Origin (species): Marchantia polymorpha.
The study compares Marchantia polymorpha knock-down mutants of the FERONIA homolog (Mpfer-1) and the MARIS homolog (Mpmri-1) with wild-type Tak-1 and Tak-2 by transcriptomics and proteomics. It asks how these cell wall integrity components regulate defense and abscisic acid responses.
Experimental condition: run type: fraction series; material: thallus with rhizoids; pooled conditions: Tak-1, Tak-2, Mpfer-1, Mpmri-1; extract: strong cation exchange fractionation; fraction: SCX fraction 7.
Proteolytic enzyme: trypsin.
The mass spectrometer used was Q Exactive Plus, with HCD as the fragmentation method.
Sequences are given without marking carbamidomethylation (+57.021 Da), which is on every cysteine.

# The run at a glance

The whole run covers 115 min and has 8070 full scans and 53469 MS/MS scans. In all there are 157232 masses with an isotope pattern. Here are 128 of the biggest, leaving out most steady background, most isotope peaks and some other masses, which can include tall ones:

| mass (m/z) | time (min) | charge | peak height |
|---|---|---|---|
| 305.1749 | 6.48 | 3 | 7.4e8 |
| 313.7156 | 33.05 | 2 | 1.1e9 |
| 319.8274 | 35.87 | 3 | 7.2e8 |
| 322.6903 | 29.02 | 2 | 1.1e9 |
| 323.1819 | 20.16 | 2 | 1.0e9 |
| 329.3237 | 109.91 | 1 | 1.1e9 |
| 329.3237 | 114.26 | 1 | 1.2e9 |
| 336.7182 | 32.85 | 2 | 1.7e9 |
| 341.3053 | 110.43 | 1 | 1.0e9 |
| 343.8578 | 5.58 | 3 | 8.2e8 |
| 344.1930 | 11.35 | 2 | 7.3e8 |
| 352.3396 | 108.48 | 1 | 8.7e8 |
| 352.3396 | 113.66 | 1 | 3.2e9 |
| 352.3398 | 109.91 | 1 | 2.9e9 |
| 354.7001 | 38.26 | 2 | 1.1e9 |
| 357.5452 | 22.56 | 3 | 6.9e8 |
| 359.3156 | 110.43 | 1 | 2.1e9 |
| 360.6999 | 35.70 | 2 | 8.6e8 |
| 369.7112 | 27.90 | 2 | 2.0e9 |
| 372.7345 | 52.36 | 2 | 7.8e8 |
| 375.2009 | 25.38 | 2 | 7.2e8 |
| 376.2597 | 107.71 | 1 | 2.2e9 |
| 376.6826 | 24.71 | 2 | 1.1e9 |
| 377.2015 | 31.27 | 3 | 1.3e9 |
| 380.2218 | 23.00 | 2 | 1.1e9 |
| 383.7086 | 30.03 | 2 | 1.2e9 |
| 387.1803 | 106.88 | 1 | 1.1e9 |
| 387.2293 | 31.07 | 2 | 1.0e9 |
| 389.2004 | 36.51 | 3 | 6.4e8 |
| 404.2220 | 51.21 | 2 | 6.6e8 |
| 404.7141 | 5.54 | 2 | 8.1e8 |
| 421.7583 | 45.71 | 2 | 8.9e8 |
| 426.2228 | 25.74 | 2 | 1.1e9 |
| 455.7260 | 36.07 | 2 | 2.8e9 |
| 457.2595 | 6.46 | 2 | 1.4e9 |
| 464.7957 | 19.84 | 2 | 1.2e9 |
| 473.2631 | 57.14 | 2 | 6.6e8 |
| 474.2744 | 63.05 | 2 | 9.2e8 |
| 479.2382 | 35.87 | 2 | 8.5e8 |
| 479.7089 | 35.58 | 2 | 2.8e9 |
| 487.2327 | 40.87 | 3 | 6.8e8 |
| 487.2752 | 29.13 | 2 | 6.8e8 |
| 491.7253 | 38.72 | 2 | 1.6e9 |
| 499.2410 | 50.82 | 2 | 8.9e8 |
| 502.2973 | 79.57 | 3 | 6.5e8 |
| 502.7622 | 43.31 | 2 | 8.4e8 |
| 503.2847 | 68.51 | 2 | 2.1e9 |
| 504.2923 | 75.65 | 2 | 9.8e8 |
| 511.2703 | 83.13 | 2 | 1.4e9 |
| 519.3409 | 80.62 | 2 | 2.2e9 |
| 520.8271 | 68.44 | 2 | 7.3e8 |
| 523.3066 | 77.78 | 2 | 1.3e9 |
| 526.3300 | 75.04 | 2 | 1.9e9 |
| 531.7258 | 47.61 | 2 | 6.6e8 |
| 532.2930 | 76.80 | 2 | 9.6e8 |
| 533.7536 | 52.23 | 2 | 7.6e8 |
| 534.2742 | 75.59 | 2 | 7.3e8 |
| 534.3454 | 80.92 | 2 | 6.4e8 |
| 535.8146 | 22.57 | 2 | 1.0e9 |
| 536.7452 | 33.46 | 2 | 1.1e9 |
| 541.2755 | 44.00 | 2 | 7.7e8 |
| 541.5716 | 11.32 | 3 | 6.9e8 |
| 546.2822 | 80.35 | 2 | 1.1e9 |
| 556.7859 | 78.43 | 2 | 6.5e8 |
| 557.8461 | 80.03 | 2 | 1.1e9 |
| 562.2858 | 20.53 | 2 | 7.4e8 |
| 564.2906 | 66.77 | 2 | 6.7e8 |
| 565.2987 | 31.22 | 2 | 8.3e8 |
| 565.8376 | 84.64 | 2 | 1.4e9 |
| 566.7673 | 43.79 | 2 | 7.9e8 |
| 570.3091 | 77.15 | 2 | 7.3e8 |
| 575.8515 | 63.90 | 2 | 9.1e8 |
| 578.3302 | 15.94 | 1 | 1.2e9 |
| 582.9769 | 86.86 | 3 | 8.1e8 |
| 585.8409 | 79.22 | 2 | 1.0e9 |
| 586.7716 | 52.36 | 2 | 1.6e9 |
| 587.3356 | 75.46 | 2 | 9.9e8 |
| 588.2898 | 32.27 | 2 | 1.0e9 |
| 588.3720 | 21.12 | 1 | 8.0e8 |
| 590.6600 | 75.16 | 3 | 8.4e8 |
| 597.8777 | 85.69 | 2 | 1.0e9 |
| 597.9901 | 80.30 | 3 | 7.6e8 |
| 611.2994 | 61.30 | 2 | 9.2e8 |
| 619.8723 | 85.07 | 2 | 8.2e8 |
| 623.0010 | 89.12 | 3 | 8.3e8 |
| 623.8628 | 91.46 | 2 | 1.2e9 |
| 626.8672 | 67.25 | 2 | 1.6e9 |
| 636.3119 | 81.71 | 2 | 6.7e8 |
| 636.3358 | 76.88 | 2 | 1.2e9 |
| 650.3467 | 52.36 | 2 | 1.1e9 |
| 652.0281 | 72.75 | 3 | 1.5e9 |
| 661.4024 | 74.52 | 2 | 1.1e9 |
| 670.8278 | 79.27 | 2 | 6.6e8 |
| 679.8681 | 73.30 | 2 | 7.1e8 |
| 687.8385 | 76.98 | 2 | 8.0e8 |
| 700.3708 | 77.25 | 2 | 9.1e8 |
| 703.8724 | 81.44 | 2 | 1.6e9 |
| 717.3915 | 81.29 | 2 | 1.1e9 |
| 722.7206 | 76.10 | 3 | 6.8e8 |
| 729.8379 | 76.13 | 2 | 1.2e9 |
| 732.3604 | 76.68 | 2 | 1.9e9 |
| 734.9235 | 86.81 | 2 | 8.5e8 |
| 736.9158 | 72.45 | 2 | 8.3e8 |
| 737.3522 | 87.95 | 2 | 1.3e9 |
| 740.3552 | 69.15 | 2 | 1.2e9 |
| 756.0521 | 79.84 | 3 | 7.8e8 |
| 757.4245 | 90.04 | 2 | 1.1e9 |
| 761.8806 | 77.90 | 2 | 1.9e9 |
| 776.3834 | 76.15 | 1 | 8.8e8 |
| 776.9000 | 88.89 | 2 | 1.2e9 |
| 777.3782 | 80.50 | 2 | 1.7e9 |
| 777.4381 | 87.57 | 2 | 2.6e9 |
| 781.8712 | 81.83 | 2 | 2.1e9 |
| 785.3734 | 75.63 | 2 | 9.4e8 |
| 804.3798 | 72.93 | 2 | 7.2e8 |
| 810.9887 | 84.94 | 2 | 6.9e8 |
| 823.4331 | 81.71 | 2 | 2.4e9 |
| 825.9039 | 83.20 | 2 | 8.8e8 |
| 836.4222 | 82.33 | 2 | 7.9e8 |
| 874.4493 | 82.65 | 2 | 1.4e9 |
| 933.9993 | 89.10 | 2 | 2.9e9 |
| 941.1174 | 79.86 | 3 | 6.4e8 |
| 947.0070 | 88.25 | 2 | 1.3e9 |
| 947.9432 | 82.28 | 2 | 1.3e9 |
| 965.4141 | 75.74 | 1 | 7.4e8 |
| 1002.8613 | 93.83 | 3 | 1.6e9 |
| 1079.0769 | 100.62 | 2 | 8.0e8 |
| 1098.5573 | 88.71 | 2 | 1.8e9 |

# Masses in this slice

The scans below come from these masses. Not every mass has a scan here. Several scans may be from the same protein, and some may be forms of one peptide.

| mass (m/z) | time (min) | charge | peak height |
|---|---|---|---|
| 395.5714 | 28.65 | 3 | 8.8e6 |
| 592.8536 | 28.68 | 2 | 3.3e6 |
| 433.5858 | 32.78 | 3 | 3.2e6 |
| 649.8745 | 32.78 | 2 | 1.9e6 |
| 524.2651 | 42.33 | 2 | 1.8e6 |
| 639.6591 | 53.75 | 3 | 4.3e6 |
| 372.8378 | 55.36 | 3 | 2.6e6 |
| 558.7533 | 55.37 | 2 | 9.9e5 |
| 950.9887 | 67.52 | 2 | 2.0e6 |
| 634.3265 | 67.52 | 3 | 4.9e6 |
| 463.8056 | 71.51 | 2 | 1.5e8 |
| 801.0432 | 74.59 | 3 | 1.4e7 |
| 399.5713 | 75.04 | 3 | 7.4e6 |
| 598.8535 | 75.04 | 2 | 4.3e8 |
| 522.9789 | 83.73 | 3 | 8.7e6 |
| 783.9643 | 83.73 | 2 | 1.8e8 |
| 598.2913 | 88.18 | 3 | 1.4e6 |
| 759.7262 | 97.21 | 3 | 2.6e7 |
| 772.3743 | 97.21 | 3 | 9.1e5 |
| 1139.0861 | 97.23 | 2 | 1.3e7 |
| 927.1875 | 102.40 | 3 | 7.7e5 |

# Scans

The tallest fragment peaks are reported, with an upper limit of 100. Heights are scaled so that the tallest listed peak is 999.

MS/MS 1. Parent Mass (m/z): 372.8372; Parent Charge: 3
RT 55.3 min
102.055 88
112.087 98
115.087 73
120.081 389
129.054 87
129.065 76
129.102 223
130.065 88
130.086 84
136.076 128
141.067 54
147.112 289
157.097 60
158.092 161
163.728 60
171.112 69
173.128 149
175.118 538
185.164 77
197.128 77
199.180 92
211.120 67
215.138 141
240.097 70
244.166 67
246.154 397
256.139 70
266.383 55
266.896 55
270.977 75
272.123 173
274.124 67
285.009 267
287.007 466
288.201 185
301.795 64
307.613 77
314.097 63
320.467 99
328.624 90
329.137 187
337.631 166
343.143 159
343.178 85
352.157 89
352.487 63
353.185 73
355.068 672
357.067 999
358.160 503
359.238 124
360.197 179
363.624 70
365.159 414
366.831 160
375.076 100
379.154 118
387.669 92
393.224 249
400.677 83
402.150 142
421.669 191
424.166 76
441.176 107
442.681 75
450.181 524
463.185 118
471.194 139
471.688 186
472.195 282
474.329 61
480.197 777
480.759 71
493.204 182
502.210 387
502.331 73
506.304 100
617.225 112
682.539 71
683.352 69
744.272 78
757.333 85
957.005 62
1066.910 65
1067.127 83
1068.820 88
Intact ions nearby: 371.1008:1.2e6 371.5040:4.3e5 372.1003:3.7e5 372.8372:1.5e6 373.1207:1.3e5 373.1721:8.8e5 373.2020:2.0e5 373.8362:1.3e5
Fragment assignments:
175.12,y1
246.15,y2
360.20,y3
337.63,y5++
402.15,y6++
502.21,y8++
215.14,b2
158.09,y1-NH3
328.62,y5-H2O++
442.68,y7-H2O++
493.20,y8-H2O++
197.13,b2-H2O
366.83,parent-H2O+++
102.06,imm E
112.09,imm R-NH3
120.08,imm F
Top candidate: LTVEFENAR, carrying a calcium ion in place of two protons (+37.947 Da) at an undetermined site
Posterior probability: 90%
Also possible: nothing close
Source protein: RuBisCO large subunit-binding protein subunit alpha, chloroplastic (AXG93_509s1240, A0A176WBB0)

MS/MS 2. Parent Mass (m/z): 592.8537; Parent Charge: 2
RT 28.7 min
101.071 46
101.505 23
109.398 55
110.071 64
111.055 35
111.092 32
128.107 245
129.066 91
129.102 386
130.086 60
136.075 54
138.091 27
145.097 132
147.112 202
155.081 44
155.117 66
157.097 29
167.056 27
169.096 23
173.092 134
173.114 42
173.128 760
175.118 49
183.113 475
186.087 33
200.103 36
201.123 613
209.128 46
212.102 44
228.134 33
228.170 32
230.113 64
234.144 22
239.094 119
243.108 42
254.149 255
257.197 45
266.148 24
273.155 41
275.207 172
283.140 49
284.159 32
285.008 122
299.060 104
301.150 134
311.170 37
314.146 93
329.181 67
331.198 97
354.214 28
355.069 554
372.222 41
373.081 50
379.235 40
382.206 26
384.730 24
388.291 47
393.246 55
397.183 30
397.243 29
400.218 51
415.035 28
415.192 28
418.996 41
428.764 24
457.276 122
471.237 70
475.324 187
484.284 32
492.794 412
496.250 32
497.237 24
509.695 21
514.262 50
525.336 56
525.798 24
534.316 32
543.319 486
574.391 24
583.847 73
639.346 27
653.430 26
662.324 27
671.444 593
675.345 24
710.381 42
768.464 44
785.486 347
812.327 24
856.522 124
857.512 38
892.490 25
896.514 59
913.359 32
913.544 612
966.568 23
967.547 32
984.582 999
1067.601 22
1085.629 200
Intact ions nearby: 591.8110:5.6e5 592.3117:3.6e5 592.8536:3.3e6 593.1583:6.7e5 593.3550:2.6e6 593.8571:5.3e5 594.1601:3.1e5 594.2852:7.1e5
Fragment assignments:
147.11,y1
275.21,y2
388.29,y3
475.32,y4
574.39,y5
671.44,y6
785.49,y7
393.25,y7++
856.52,y8
428.76,y8++
913.54,y9
457.28,y9++
984.58,y10
492.79,y10++
1085.63,y11
543.32,y11++
201.12,b2
329.18,b4
400.22,b5
514.26,b6
710.38,b8
129.10,y1-H2O
130.09,y1-NH3
257.20,y2-H2O
653.43,y6-H2O
768.46,y7-NH3
384.73,y7-NH3++
896.51,y9-NH3
966.57,y10-H2O
967.55,y10-NH3
484.28,y10-NH3++
534.32,y11-H2O++
183.11,b2-H2O
254.15,b3-H2O
311.17,b4-H2O
382.21,b5-H2O
496.25,b6-H2O
497.24,b6-NH3
892.49,b10-H2O
173.13,a2
372.22,a5
583.85,parent-H2O++
101.07,int AG-CO
129.07,int AG
145.10,int TA-CO
155.08,int TA-H2O
173.09,int TA
186.09,int AN
200.10,int AGA
212.10,int NP
230.11,int TAG
243.11,int GAN
266.15,int PVS-H2O
283.14,int ANP
284.16,int PVS
301.15,int TAGA
314.15,int AGAN
397.24,int PVSI
525.34,int PVSIK
Top candidate: VTAGANPVSIKK
Posterior probability: 99%
Also possible: nothing close
Source protein: RuBisCO large subunit-binding protein subunit alpha, chloroplastic (AXG93_509s1240, A0A176WBB0)

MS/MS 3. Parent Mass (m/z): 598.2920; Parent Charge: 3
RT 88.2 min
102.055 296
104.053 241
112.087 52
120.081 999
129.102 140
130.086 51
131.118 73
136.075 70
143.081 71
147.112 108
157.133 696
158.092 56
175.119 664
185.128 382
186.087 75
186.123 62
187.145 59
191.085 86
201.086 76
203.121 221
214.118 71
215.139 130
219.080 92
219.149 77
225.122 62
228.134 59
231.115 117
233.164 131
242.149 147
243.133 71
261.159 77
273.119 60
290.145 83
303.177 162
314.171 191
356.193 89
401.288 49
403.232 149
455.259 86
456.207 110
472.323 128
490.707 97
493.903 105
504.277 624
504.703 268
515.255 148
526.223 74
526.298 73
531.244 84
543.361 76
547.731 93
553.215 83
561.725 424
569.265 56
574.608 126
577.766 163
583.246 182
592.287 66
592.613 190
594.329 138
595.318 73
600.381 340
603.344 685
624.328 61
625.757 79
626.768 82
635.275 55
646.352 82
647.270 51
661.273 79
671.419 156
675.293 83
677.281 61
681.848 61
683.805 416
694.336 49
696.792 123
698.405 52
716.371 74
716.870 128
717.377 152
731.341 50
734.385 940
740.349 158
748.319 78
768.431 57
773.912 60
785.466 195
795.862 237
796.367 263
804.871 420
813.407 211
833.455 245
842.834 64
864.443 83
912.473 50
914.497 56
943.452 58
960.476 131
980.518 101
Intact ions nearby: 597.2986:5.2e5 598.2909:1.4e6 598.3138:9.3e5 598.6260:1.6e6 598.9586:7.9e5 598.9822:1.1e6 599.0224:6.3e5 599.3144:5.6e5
Fragment assignments:
175.12,y1
401.29,y3
472.32,y4
543.36,y5
600.38,y6
671.42,y7
785.47,y8
914.50,y9
635.28,y12++
683.81,y13++
740.35,y14++
493.90,y14+++
804.87,y15++
574.61,y16+++
185.13,b2
314.17,b3
677.28,b6
748.32,b7
158.09,y1-NH3
768.43,y8-NH3
626.77,y12-NH3++
675.29,y13-NH3++
731.34,y14-H2O++
795.86,y15-H2O++
157.13,a2
592.29,parent-H2O+++
592.61,parent-NH3+++
102.06,imm E
104.05,imm M
112.09,imm R-NH3
796.37,y15-H2O++ 13C
Top candidate: AIELPDAMENAGAALIR and a calcium ion in place of two protons (+37.947 Da), position not fixed by the fragments
Posterior probability: 90%
Also possible: nothing close
Source protein: RuBisCO large subunit-binding protein subunit alpha, chloroplastic (AXG93_509s1240, A0A176WBB0)

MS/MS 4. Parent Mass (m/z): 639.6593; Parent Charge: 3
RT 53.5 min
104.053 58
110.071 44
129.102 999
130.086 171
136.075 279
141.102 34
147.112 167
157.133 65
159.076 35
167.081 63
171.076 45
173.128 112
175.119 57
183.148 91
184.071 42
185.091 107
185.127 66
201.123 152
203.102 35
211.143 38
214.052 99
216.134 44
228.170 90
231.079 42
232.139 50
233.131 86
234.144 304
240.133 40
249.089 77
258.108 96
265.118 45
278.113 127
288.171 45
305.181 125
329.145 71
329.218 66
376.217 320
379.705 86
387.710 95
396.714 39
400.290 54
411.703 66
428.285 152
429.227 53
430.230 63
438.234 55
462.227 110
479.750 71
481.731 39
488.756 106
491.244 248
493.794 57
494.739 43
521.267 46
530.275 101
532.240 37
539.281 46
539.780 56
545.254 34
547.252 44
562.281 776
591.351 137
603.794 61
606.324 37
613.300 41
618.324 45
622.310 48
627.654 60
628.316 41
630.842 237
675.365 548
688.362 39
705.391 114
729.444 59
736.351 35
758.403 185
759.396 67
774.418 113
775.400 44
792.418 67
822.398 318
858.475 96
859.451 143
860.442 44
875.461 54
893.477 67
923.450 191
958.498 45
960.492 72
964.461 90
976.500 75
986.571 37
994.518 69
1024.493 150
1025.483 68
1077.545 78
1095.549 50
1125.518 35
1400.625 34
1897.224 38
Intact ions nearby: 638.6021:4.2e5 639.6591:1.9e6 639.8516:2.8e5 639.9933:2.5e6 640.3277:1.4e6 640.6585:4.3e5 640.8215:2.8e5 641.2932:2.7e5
Fragment assignments:
147.11,y1
234.14,y2
305.18,y3
376.22,y4
491.24,y5
562.28,y6
675.37,y7
822.40,y8
411.70,y8++
923.45,y9
462.23,y9++
1024.49,y10
228.17,b2
329.22,b3
428.29,b4
591.35,b5
705.39,b6
792.42,b7
396.71,b7++
893.48,b8
994.52,b9
129.10,y1-H2O
130.09,y1-NH3
216.13,y2-H2O
545.25,y6-NH3
758.40,y8-CH4SO
379.71,y8-CH4SO++
859.45,y9-CH4SO
430.23,y9-CH4SO++
960.49,y10-CH4SO
211.14,b2-NH3
688.36,b6-NH3
774.42,b7-H2O
775.40,b7-NH3
387.71,b7-H2O++
875.46,b8-H2O
438.23,b8-H2O++
976.50,b9-H2O
488.76,b9-H2O++
1077.55,b10-H2O
539.28,b10-H2O++
400.29,a4
618.32,parent-CH4SO+++
157.13,int IA-CO
159.08,int AS
173.13,int VT-CO
185.09,int TT-H2O
185.13,int IA
201.12,int VT
203.10,int TT
231.08,int TM[Oxidation]-H2O
249.09,int TM[Oxidation]
258.11,int ADA
278.11,int YN
329.15,int ADAA
104.05,imm M
136.08,imm Y
539.78,b10-H2O++ 13C
Top candidate: KVTVYNSTTTM[Oxidation]IADAASK
Posterior probability: 99%
Also possible: nothing close
Source protein: RuBisCO large subunit-binding protein subunit alpha, chloroplastic (AXG93_509s1240, A0A176WBB0)

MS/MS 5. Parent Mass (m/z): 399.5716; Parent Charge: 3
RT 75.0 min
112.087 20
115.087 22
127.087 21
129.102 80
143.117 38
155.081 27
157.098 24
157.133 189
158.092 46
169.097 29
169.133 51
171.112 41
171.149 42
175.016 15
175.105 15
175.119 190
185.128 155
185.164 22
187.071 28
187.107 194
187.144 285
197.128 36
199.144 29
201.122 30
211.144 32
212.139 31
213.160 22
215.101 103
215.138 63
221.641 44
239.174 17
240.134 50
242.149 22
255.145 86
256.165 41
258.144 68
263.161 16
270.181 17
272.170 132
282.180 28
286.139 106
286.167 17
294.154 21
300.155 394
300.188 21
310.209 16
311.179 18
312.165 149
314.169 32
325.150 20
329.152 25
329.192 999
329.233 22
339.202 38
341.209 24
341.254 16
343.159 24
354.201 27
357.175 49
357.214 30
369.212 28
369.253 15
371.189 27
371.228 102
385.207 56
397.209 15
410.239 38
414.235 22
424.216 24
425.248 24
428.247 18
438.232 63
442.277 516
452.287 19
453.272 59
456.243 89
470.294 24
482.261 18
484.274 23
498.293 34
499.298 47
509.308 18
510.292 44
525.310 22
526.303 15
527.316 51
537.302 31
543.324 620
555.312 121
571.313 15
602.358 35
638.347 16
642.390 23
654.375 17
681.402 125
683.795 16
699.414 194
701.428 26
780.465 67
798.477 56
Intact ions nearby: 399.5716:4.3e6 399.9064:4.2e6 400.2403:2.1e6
Fragment assignments:
175.12,y1
272.17,y2
329.19,y3
442.28,y4
221.64,y4++
543.32,y5
642.39,y6
699.41,y7
798.48,y8
185.13,b2
300.16,b3
498.29,b5
555.31,b6
654.38,b7
158.09,y1-NH3
255.15,y2-NH3
311.18,y3-H2O
312.17,y3-NH3
425.25,y4-NH3
525.31,y5-H2O
526.30,y5-NH3
263.16,y5-H2O++
681.40,y7-H2O
341.21,y7-H2O++
780.47,y8-H2O
537.30,b6-H2O
157.13,a2
470.29,a5
527.32,a6
127.09,int GP-CO
129.10,int VG-CO
143.12,int LG-CO
155.08,int GP
157.10,int VG
171.11,int LG
171.15,int VV-CO
187.07,int AD
187.11,int DV-CO
187.14,int TL-CO
197.13,int TL-H2O
199.14,int VV
201.12,int VT
215.10,int DV
215.14,int TL
240.13,int GVT-H2O
256.17,int VVG
258.14,int GVT
286.14,int ADV
314.17,int DVV
357.21,int VGVT
369.21,int TLGP
371.19,int DVVG
371.23,int GVTL
385.21,int ADVV
112.09,imm R-NH3
Top candidate: LADVVGVTLGPR
Posterior probability: 99%
Also possible: nothing close
Source protein: RuBisCO large subunit-binding protein subunit alpha, chloroplastic (AXG93_509s1240, A0A176WBB0)

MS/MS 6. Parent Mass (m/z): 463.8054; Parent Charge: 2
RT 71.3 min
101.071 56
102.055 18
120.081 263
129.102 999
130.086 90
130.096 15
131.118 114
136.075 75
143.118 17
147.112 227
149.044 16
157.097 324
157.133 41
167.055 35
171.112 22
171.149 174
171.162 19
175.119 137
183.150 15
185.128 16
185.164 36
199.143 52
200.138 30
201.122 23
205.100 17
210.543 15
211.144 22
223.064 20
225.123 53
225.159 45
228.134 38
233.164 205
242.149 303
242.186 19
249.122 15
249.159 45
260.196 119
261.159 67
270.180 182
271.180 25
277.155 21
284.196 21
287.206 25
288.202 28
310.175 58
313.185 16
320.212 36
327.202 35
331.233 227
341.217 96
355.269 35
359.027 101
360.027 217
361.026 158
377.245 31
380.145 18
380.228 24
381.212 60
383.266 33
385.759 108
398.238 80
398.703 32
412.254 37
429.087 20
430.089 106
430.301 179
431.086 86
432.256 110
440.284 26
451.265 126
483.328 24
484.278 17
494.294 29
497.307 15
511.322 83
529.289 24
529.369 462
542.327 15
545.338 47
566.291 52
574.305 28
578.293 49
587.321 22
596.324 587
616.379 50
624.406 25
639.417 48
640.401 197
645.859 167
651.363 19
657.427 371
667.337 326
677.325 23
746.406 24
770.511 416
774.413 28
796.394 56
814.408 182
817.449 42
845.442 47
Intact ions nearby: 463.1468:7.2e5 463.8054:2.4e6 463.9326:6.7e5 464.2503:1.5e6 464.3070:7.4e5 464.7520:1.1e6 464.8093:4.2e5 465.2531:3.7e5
Fragment assignments:
147.11,y1
260.20,y2
331.23,y3
430.30,y4
529.37,y5
657.43,y6
770.51,y7
385.76,y7++
157.10,b2
270.18,b3
398.24,b4
497.31,b5
130.09,y1-NH3
640.40,y6-NH3
377.25,y7-NH3++
380.23,b4-H2O
381.21,b4-NH3
129.10,a2
242.19,a3
143.12,int VA-CO
157.13,int AI-CO
171.11,int VA
171.15,int VV-CO
185.13,int AI
199.14,int VV
200.14,int QV-CO
228.13,int QV
242.15,int LQ
284.20,int VAI
327.20,int QVV
341.22,int VLQ
383.27,int VVAI
440.28,int VLQV
101.07,imm Q
Top candidate: GVLQVVAIK
Posterior probability: 99%
Also possible: nothing close
Source protein: RuBisCO large subunit-binding protein subunit alpha, chloroplastic (AXG93_509s1240, A0A176WBB0)

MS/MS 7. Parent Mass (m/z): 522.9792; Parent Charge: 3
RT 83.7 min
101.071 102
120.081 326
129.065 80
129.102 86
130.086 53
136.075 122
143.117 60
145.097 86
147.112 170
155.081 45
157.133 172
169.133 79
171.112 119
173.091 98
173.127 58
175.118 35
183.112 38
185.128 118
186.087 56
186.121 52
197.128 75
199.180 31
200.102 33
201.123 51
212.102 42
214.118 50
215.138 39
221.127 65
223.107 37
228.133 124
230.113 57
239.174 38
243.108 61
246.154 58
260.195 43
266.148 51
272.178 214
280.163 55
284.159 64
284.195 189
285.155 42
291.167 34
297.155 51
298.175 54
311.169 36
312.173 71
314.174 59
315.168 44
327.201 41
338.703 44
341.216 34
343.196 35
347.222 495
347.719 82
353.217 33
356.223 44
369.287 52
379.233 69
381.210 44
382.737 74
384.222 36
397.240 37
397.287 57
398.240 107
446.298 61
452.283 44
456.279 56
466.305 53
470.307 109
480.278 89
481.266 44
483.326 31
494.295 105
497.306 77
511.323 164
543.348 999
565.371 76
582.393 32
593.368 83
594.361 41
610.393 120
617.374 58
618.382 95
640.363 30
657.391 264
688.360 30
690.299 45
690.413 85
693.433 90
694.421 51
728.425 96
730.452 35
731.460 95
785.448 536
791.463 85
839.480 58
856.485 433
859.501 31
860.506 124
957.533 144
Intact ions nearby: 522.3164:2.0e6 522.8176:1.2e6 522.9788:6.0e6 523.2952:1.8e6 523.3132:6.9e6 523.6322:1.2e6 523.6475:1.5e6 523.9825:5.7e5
Fragment assignments:
147.11,y1
260.20,y2
446.30,y4
543.35,y5
272.18,y5++
657.39,y6
728.43,y7
785.45,y8
856.49,y9
957.53,y10
171.11,b2
284.20,b3
511.32,b5
610.39,b6
129.10,y1-H2O
130.09,y1-NH3
215.14,y4-NH3++
640.36,y6-NH3
384.22,y8-H2O++
494.30,b5-NH3
593.37,b6-NH3
693.43,b7-H2O
143.12,a2
483.33,a5
582.39,a6
101.07,int AG-CO
129.07,int AG
145.10,int TA-CO
155.08,int TA-H2O
169.13,int PV-CO
173.09,int TA
173.13,int VT-CO
183.11,int VT-H2O
186.09,int AN
186.12,int NV-CO
197.13,int PV
200.10,int AGA
201.12,int VT
212.10,int NP
214.12,int NV
228.13,int LN
230.11,int TAG
243.11,int GAN
266.15,int PVS-H2O
284.16,int PVS
297.16,int NVT-H2O
311.17,int NPV
315.17,int NVT
327.20,int LNV
341.22,int LLN
397.24,int PVSI
398.24,int GLLN
Top candidate: LGLLNVTAGANPVSIK
Posterior probability: 99%
Also possible: nothing close
Source protein: RuBisCO large subunit-binding protein subunit alpha, chloroplastic (AXG93_509s1240, A0A176WBB0)

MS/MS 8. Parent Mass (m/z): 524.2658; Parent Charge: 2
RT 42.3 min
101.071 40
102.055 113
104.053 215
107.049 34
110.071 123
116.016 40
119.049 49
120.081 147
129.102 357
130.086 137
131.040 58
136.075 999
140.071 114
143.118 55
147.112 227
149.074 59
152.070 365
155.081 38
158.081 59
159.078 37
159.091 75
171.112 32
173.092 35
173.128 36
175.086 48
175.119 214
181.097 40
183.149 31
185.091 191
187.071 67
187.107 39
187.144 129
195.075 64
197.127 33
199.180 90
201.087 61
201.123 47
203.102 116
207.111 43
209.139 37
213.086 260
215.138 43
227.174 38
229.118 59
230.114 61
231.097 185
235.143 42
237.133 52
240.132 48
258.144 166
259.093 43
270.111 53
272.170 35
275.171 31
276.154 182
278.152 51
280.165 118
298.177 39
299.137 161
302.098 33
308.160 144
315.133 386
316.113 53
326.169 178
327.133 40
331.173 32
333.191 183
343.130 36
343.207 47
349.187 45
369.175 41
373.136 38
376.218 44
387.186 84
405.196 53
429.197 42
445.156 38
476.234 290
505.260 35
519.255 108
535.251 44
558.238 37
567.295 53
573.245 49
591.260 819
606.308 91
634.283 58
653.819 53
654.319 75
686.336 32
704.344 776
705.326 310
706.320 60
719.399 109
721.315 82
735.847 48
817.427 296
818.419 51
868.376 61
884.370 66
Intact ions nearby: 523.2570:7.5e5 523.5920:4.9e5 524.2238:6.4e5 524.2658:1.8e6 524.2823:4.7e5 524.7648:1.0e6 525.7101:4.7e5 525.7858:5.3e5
Fragment assignments:
147.11,y1
276.15,y2
405.20,y3
476.23,y4
591.26,y5
704.34,y6
817.43,y7
231.10,b2
129.10,y1-H2O
130.09,y1-NH3
258.14,y2-H2O
387.19,y3-H2O
573.25,y5-H2O
686.34,y6-H2O
213.09,b2-H2O
326.17,b3-H2O
102.06,a1
203.10,a2
316.11,int DAE
429.20,int LDAE
445.16,int DAEE
Top candidate: ETILDAEEK
Posterior probability: 99%
Also possible: nothing close
Source protein: RuBisCO large subunit-binding protein subunit alpha, chloroplastic (AXG93_509s1240, A0A176WBB0)

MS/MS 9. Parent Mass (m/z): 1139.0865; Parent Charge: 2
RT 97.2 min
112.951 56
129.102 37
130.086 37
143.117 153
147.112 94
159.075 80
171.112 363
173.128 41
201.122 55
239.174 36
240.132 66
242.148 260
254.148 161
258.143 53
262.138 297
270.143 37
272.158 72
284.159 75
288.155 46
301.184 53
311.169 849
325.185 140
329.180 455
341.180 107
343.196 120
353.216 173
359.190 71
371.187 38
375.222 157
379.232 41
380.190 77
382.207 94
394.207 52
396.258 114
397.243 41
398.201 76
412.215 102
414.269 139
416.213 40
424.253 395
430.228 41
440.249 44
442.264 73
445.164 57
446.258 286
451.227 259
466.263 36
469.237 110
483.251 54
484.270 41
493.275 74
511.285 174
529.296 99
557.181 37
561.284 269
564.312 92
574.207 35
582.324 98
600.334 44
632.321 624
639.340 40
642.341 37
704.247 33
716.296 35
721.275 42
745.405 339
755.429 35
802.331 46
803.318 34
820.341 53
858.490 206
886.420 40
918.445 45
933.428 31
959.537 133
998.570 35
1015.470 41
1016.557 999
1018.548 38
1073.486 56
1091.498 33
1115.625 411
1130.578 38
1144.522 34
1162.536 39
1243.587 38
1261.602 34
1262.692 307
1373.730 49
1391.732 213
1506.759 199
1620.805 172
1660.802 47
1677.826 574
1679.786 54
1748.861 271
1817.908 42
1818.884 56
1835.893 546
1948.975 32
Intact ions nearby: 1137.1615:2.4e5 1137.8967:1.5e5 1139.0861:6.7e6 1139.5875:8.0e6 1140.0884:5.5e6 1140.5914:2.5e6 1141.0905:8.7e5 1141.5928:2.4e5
Fragment assignments:
147.11,y1
262.14,y2
375.22,y3
446.26,y4
561.28,y5
632.32,y6
745.41,y7
858.49,y8
959.54,y9
1016.56,y10
1115.63,y11
1262.69,y12
1391.73,y13
1506.76,y14
1620.81,y15
1677.83,y16
1748.86,y17
1835.89,y18
918.45,y18++
1948.98,y19
171.11,b2
242.15,b3
329.18,b4
442.26,b5
529.30,b6
600.33,b7
886.42,b10
1015.47,b11
1162.54,b12
1261.60,b13
129.10,y1-H2O
130.09,y1-NH3
1373.73,y13-H2O
1660.80,y16-NH3
311.17,b4-H2O
424.25,b5-H2O
511.29,b6-H2O
582.32,b7-H2O
639.34,b8-H2O
1144.52,b12-H2O
1243.59,b13-H2O
143.12,a2
301.18,a4
414.27,a5
159.08,int AS
173.13,int SI-CO
201.12,int SI
240.13,int VAS-H2O
254.15,int ASI-H2O
258.14,int VAS
270.14,int SIS-H2O
272.16,int ASI
288.16,int SIS
359.19,int ASIS
Top candidate: AVASISAGNDEFVGTLIADAIDK
Posterior probability: 99%
Also possible: nothing close
Source protein: RuBisCO large subunit-binding protein subunit alpha, chloroplastic (AXG93_509s1240, A0A176WBB0)

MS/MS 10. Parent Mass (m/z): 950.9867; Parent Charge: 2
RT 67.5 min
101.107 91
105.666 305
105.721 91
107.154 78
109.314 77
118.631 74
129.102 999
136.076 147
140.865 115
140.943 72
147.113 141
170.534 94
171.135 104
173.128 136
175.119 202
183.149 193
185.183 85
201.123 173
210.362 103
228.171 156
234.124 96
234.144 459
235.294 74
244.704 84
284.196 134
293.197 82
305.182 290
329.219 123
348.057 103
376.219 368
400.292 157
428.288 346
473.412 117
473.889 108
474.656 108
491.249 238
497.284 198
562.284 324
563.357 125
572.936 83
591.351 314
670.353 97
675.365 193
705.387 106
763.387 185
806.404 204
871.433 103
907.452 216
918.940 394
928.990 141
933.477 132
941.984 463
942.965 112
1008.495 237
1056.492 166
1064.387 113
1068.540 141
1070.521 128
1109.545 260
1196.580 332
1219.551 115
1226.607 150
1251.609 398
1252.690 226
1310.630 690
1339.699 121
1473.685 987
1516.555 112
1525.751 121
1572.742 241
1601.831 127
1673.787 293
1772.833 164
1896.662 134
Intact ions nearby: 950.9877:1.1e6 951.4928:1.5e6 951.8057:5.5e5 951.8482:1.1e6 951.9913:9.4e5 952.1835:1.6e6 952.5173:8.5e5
Relative to scan 4, this peptide measures about 16.00 Da lighter. Shared peaks include scan 4's b6, y1, y2, y3, y4, y5, y6 and y7. Shifted by that mass: that scan's y8 to 806.40, y9 to 907.45, y10 to 1008.50.
Fragment assignments:
147.11,y1
234.14,y2
305.18,y3
376.22,y4
491.25,y5
562.28,y6
675.37,y7
806.40,y8
907.45,y9
1008.50,y10
1109.55,y11
1196.58,y12
1310.63,y13
1473.69,y14
1572.74,y15
1673.79,y16
228.17,b2
329.22,b3
428.29,b4
591.35,b5
705.39,b6
1226.61,b11
1339.70,b12
670.35,b12++
1525.75,b14
763.39,b14++
129.10,y1-H2O
101.11,a1
400.29,a4
563.36,a5
941.98,parent-H2O++
173.13,int VT-CO
201.12,int VT
136.08,imm Y
Top candidate: KVTVYNSTTTMIADAASK
Posterior probability: 99%
Also possible: nothing close
Source protein: RuBisCO large subunit-binding protein subunit alpha, chloroplastic (AXG93_509s1240, A0A176WBB0)

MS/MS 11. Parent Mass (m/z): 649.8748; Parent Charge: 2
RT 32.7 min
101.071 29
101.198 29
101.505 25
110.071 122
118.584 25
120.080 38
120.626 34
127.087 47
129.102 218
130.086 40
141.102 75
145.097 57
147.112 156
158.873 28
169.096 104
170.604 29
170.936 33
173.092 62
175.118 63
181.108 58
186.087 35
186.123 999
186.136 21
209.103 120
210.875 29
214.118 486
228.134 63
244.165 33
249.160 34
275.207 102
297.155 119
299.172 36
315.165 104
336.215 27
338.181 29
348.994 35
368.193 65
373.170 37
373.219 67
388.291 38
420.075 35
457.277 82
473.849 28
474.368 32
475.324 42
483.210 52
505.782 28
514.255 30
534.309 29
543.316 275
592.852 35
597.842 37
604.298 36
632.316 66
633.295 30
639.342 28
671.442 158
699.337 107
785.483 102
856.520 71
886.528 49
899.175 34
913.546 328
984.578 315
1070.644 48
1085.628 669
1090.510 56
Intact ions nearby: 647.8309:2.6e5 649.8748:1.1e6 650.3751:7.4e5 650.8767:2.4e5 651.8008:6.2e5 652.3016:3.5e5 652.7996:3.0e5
Against scan 2, this peptide measures about 114.04 Da heavier. The peaks in common include scan 2's y6, y7, y8, y9, y9++, y10, y11 and y11++. Moved by the same mass: that scan's b2 to 315.17 (b3 here), b5 to 514.26 (b6 here).
Fragment assignments:
147.11,y1
275.21,y2
388.29,y3
475.32,y4
671.44,y6
785.48,y7
856.52,y8
913.55,y9
457.28,y9++
984.58,y10
1085.63,y11
543.32,y11++
592.85,y12++
214.12,b2
315.17,b3
514.26,b6
129.10,y1-H2O
130.09,y1-NH3
534.31,y11-H2O++
297.16,b3-H2O
368.19,b4-H2O
186.12,a2
145.10,int TA-CO
173.09,int TA
186.09,int AN
Top candidate: NVTAGANPVSIKK
Posterior probability: 99%
Also possible: nothing close
Source protein: RuBisCO large subunit-binding protein subunit alpha, chloroplastic (AXG93_509s1240, A0A176WBB0)

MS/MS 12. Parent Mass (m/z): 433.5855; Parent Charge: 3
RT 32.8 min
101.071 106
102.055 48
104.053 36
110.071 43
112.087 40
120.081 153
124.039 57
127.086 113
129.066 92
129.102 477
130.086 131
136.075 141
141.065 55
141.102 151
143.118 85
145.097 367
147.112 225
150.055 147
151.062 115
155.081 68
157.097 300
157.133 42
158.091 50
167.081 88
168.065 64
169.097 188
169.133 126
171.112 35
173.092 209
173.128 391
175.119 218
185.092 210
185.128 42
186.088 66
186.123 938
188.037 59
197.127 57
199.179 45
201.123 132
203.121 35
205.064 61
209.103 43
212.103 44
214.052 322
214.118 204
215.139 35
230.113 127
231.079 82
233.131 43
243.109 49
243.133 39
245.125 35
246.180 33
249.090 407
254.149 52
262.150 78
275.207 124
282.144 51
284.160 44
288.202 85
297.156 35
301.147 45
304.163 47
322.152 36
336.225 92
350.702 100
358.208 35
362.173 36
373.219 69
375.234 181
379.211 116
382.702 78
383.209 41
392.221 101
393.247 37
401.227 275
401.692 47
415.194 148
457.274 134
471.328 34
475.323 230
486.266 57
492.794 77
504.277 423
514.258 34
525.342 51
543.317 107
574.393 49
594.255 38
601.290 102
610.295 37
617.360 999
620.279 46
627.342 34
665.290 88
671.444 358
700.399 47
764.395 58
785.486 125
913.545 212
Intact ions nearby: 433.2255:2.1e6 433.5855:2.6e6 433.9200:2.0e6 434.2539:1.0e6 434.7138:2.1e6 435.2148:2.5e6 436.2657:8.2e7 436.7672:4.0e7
The same neutral mass as scan 11, at another charge and at about the same time. Shared peaks include scan 11's y1, y2, y4, y6, y7, y9, y9++ and y11++.
Fragment assignments:
147.11,y1
275.21,y2
475.32,y4
574.39,y5
671.44,y6
336.23,y6++
785.49,y7
393.25,y7++
913.55,y9
457.27,y9++
492.79,y10++
543.32,y11++
214.12,b2
514.26,b6
129.10,y1-H2O
130.09,y1-NH3
297.16,b3-H2O
610.30,b7-H2O
186.12,a2
486.27,a6
212.10,int TAG-H2O
230.11,int TAG
243.11,int GAN
284.16,int PVS
301.15,int TAGA
525.34,int PVSIK
Top candidate: NVTAGANPVSIKK
Posterior probability: 99%
Also possible: nothing close
Source protein: RuBisCO large subunit-binding protein subunit alpha, chloroplastic (AXG93_509s1240, A0A176WBB0)

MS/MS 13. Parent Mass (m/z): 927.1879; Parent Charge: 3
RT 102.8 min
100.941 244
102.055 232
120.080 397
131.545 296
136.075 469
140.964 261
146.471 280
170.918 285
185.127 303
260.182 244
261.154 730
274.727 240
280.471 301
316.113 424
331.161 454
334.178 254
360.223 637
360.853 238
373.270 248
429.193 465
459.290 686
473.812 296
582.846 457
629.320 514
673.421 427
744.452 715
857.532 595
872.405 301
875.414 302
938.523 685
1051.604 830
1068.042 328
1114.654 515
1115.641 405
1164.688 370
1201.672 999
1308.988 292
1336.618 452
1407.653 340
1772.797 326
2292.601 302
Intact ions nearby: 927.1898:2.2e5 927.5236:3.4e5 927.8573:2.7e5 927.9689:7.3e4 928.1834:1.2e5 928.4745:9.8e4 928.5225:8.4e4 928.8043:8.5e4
Fragment assignments:
261.15,y2
360.22,y3
459.29,y4
673.42,y6
744.45,y7
857.53,y8
1114.65,y11
1201.67,y12
331.16,b3
629.32,b6
938.52,b9
1051.60,b10
1164.69,b11
185.13,int IA
316.11,int AED
429.19,int IAED
102.06,imm E
Top candidate: TTQLNAPLVIIAEDVSGEALATLVVNK
Posterior probability: 99%
Also possible: nothing close
Source protein: RuBisCO large subunit-binding protein subunit alpha, chloroplastic (AXG93_509s1240, A0A176WBB0)

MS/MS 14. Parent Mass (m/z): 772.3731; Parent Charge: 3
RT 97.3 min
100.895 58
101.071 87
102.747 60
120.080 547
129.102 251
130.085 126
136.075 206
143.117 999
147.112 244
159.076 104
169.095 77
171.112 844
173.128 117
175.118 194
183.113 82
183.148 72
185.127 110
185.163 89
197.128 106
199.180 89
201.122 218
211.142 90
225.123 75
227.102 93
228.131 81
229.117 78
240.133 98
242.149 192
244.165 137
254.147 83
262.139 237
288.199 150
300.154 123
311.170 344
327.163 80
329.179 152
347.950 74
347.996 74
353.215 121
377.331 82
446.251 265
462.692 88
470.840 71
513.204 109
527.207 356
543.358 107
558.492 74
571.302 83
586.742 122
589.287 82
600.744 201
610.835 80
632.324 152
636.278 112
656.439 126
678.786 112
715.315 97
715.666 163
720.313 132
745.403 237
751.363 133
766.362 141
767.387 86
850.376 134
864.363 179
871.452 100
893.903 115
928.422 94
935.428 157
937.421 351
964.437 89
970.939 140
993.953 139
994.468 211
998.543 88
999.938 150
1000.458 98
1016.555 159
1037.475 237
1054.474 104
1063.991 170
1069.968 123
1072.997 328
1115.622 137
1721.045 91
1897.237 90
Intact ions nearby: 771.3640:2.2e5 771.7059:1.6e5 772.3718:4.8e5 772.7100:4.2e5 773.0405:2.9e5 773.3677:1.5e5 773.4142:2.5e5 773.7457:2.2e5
Relative to scan 9, the neutral mass is about 37.94 Da heavier. Recurring here: that scan's b4, y1, y2, y4, y6, y7, y10 and y11. Shifted by that mass, divided by the ion's charge: scan 9's y18++ to 937.42.
Fragment assignments:
147.11,y1
262.14,y2
446.25,y4
632.32,y6
745.40,y7
1016.56,y10
1115.62,y11
893.90,y17++
937.42,y18++
993.95,y19++
1037.48,y20++
1073.00,y21++
715.67,y21+++
171.11,b2
242.15,b3
329.18,b4
129.10,y1-H2O
130.09,y1-NH3
998.54,y10-H2O
928.42,y18-H2O++
1063.99,y21-H2O++
311.17,b4-H2O
143.12,a2
766.36,parent-H2O+++
159.08,int AS
173.13,int SI-CO
183.11,int SI-H2O
185.13,int IA
201.12,int SI
229.12,int ID
300.15,int IAD
120.08,imm F
Top candidate: AVASISAGNDEFVGTLIADAIDK plus a calcium ion in place of two protons (+37.947 Da), site not determined
Posterior probability: 90%
Also possible: nothing close
Source protein: RuBisCO large subunit-binding protein subunit alpha, chloroplastic (AXG93_509s1240, A0A176WBB0)

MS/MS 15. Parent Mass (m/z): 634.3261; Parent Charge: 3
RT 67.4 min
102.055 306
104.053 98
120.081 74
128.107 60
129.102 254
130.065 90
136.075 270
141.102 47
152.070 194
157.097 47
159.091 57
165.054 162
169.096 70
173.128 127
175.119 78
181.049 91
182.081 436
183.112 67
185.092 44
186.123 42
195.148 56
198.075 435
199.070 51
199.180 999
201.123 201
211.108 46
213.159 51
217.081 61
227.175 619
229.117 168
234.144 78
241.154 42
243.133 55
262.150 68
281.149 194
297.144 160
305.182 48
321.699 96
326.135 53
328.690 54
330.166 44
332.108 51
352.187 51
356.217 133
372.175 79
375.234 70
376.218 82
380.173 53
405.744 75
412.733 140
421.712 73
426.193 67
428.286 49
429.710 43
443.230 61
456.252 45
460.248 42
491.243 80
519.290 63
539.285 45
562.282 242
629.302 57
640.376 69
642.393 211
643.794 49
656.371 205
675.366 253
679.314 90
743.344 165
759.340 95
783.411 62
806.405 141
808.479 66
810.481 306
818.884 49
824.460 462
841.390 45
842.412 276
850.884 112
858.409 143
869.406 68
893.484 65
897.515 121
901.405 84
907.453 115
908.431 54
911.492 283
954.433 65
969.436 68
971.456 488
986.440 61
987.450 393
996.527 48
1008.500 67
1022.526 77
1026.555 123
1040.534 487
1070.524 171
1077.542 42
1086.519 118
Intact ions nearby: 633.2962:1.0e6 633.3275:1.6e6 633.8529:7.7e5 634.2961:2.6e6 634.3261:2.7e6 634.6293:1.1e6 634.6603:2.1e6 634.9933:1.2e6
Same neutral mass as scan 10, in a different charge state and at about the same time. Shared peaks include scan 10's y3, y4, y5, y6, y7, y8, y9 and y10.
Fragment assignments:
234.14,y2
305.18,y3
376.22,y4
491.24,y5
562.28,y6
675.37,y7
806.41,y8
907.45,y9
1008.50,y10
428.29,b4
129.10,y1-H2O
539.29,b10-H2O++
104.05,imm M
136.08,imm Y
Top candidate: KVTVYNSTTTMIADAASK
Posterior probability: 90%
Also possible: nothing close
Source protein: RuBisCO large subunit-binding protein subunit alpha, chloroplastic (AXG93_509s1240, A0A176WBB0)

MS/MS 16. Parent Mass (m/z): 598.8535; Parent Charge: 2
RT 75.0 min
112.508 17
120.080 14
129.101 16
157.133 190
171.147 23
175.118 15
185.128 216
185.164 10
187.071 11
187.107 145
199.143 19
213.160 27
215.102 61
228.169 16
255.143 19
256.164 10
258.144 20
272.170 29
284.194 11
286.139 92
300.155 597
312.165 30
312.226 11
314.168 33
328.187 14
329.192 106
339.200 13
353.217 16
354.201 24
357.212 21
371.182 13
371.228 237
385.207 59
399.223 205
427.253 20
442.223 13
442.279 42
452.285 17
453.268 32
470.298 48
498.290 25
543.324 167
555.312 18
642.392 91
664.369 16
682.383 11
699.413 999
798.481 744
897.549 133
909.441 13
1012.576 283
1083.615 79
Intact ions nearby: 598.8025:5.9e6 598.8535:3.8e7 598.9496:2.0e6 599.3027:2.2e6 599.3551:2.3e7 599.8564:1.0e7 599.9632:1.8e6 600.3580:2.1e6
Same neutral mass as scan 5, in a different charge state and at about the same time. Recurring here: scan 5's y1, y2, y3, y4, y5, y6, y7 and y8.
Fragment assignments:
175.12,y1
272.17,y2
329.19,y3
442.28,y4
543.32,y5
642.39,y6
699.41,y7
798.48,y8
897.55,y9
1012.58,y10
1083.62,y11
185.13,b2
300.16,b3
399.22,b4
498.29,b5
555.31,b6
255.14,y2-NH3
312.17,y3-NH3
682.38,y7-NH3
157.13,a2
371.23,a4
470.30,a5
171.15,int VV-CO
187.07,int AD
187.11,int DV-CO
199.14,int VV
215.10,int DV
256.16,int VVG
258.14,int GVT
286.14,int ADV
314.17,int DVV
357.21,int VGVT
385.21,int ADVV
Top candidate: LADVVGVTLGPR
Posterior probability: 99%
Also possible: nothing close
Source protein: RuBisCO large subunit-binding protein subunit alpha, chloroplastic (AXG93_509s1240, A0A176WBB0)

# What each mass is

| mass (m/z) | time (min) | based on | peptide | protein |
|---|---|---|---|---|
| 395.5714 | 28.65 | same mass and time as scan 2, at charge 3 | VTAGANPVSIKK | RuBisCO large subunit-binding protein subunit alpha, chloroplastic (A0A176WBB0) |
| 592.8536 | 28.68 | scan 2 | VTAGANPVSIKK | RuBisCO large subunit-binding protein subunit alpha, chloroplastic (A0A176WBB0) |
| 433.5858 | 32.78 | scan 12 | NVTAGANPVSIKK | RuBisCO large subunit-binding protein subunit alpha, chloroplastic (A0A176WBB0) |
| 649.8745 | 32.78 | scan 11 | NVTAGANPVSIKK | RuBisCO large subunit-binding protein subunit alpha, chloroplastic (A0A176WBB0) |
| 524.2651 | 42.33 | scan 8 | ETILDAEEK | RuBisCO large subunit-binding protein subunit alpha, chloroplastic (A0A176WBB0) |
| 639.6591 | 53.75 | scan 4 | KVTVYNSTTTM[Oxidation]IADAASK | RuBisCO large subunit-binding protein subunit alpha, chloroplastic (A0A176WBB0) |
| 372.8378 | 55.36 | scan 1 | LTVEFENAR with a calcium ion in place of two protons (+37.947 Da) (unlocalised) | RuBisCO large subunit-binding protein subunit alpha, chloroplastic (A0A176WBB0) |
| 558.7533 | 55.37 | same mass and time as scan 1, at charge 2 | LTVEFENAR plus a calcium ion in place of two protons (+37.947 Da), site not determined | RuBisCO large subunit-binding protein subunit alpha, chloroplastic (A0A176WBB0) |
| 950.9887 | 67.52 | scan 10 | KVTVYNSTTTMIADAASK | RuBisCO large subunit-binding protein subunit alpha, chloroplastic (A0A176WBB0) |
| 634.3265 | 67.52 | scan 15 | KVTVYNSTTTMIADAASK | RuBisCO large subunit-binding protein subunit alpha, chloroplastic (A0A176WBB0) |
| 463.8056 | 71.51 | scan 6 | GVLQVVAIK | RuBisCO large subunit-binding protein subunit alpha, chloroplastic (A0A176WBB0) |
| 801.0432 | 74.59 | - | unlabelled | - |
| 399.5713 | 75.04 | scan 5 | LADVVGVTLGPR | RuBisCO large subunit-binding protein subunit alpha, chloroplastic (A0A176WBB0) |
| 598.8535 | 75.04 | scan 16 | LADVVGVTLGPR | RuBisCO large subunit-binding protein subunit alpha, chloroplastic (A0A176WBB0) |
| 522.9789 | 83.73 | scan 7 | LGLLNVTAGANPVSIK | RuBisCO large subunit-binding protein subunit alpha, chloroplastic (A0A176WBB0) |
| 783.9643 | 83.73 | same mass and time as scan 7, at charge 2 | LGLLNVTAGANPVSIK | RuBisCO large subunit-binding protein subunit alpha, chloroplastic (A0A176WBB0) |
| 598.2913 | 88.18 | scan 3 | AIELPDAMENAGAALIR and a calcium ion in place of two protons (+37.947 Da), position not fixed by the fragments | RuBisCO large subunit-binding protein subunit alpha, chloroplastic (A0A176WBB0) |
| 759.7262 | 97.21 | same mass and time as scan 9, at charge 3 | AVASISAGNDEFVGTLIADAIDK | RuBisCO large subunit-binding protein subunit alpha, chloroplastic (A0A176WBB0) |
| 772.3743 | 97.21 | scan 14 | AVASISAGNDEFVGTLIADAIDK with a calcium ion in place of two protons (+37.947 Da); the site is not settled | RuBisCO large subunit-binding protein subunit alpha, chloroplastic (A0A176WBB0) |
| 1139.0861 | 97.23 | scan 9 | AVASISAGNDEFVGTLIADAIDK | RuBisCO large subunit-binding protein subunit alpha, chloroplastic (A0A176WBB0) |
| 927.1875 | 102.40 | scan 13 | TTQLNAPLVIIAEDVSGEALATLVVNK | RuBisCO large subunit-binding protein subunit alpha, chloroplastic (A0A176WBB0) |

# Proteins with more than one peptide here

- Scans 1, 2, 3, 4, 5, 6, 7, 8, 9, 10, 11, 12, 13, 14, 15 and 16: 11 peptides of RuBisCO large subunit-binding protein subunit alpha, chloroplastic (AXG93_509s1240, A0A176WBB0). These scans cover residues 87-98, 122-138, 165-181, 209-231, 274-282, 303-329, 332-340, 385-402 and 494-502 of its 605 residues.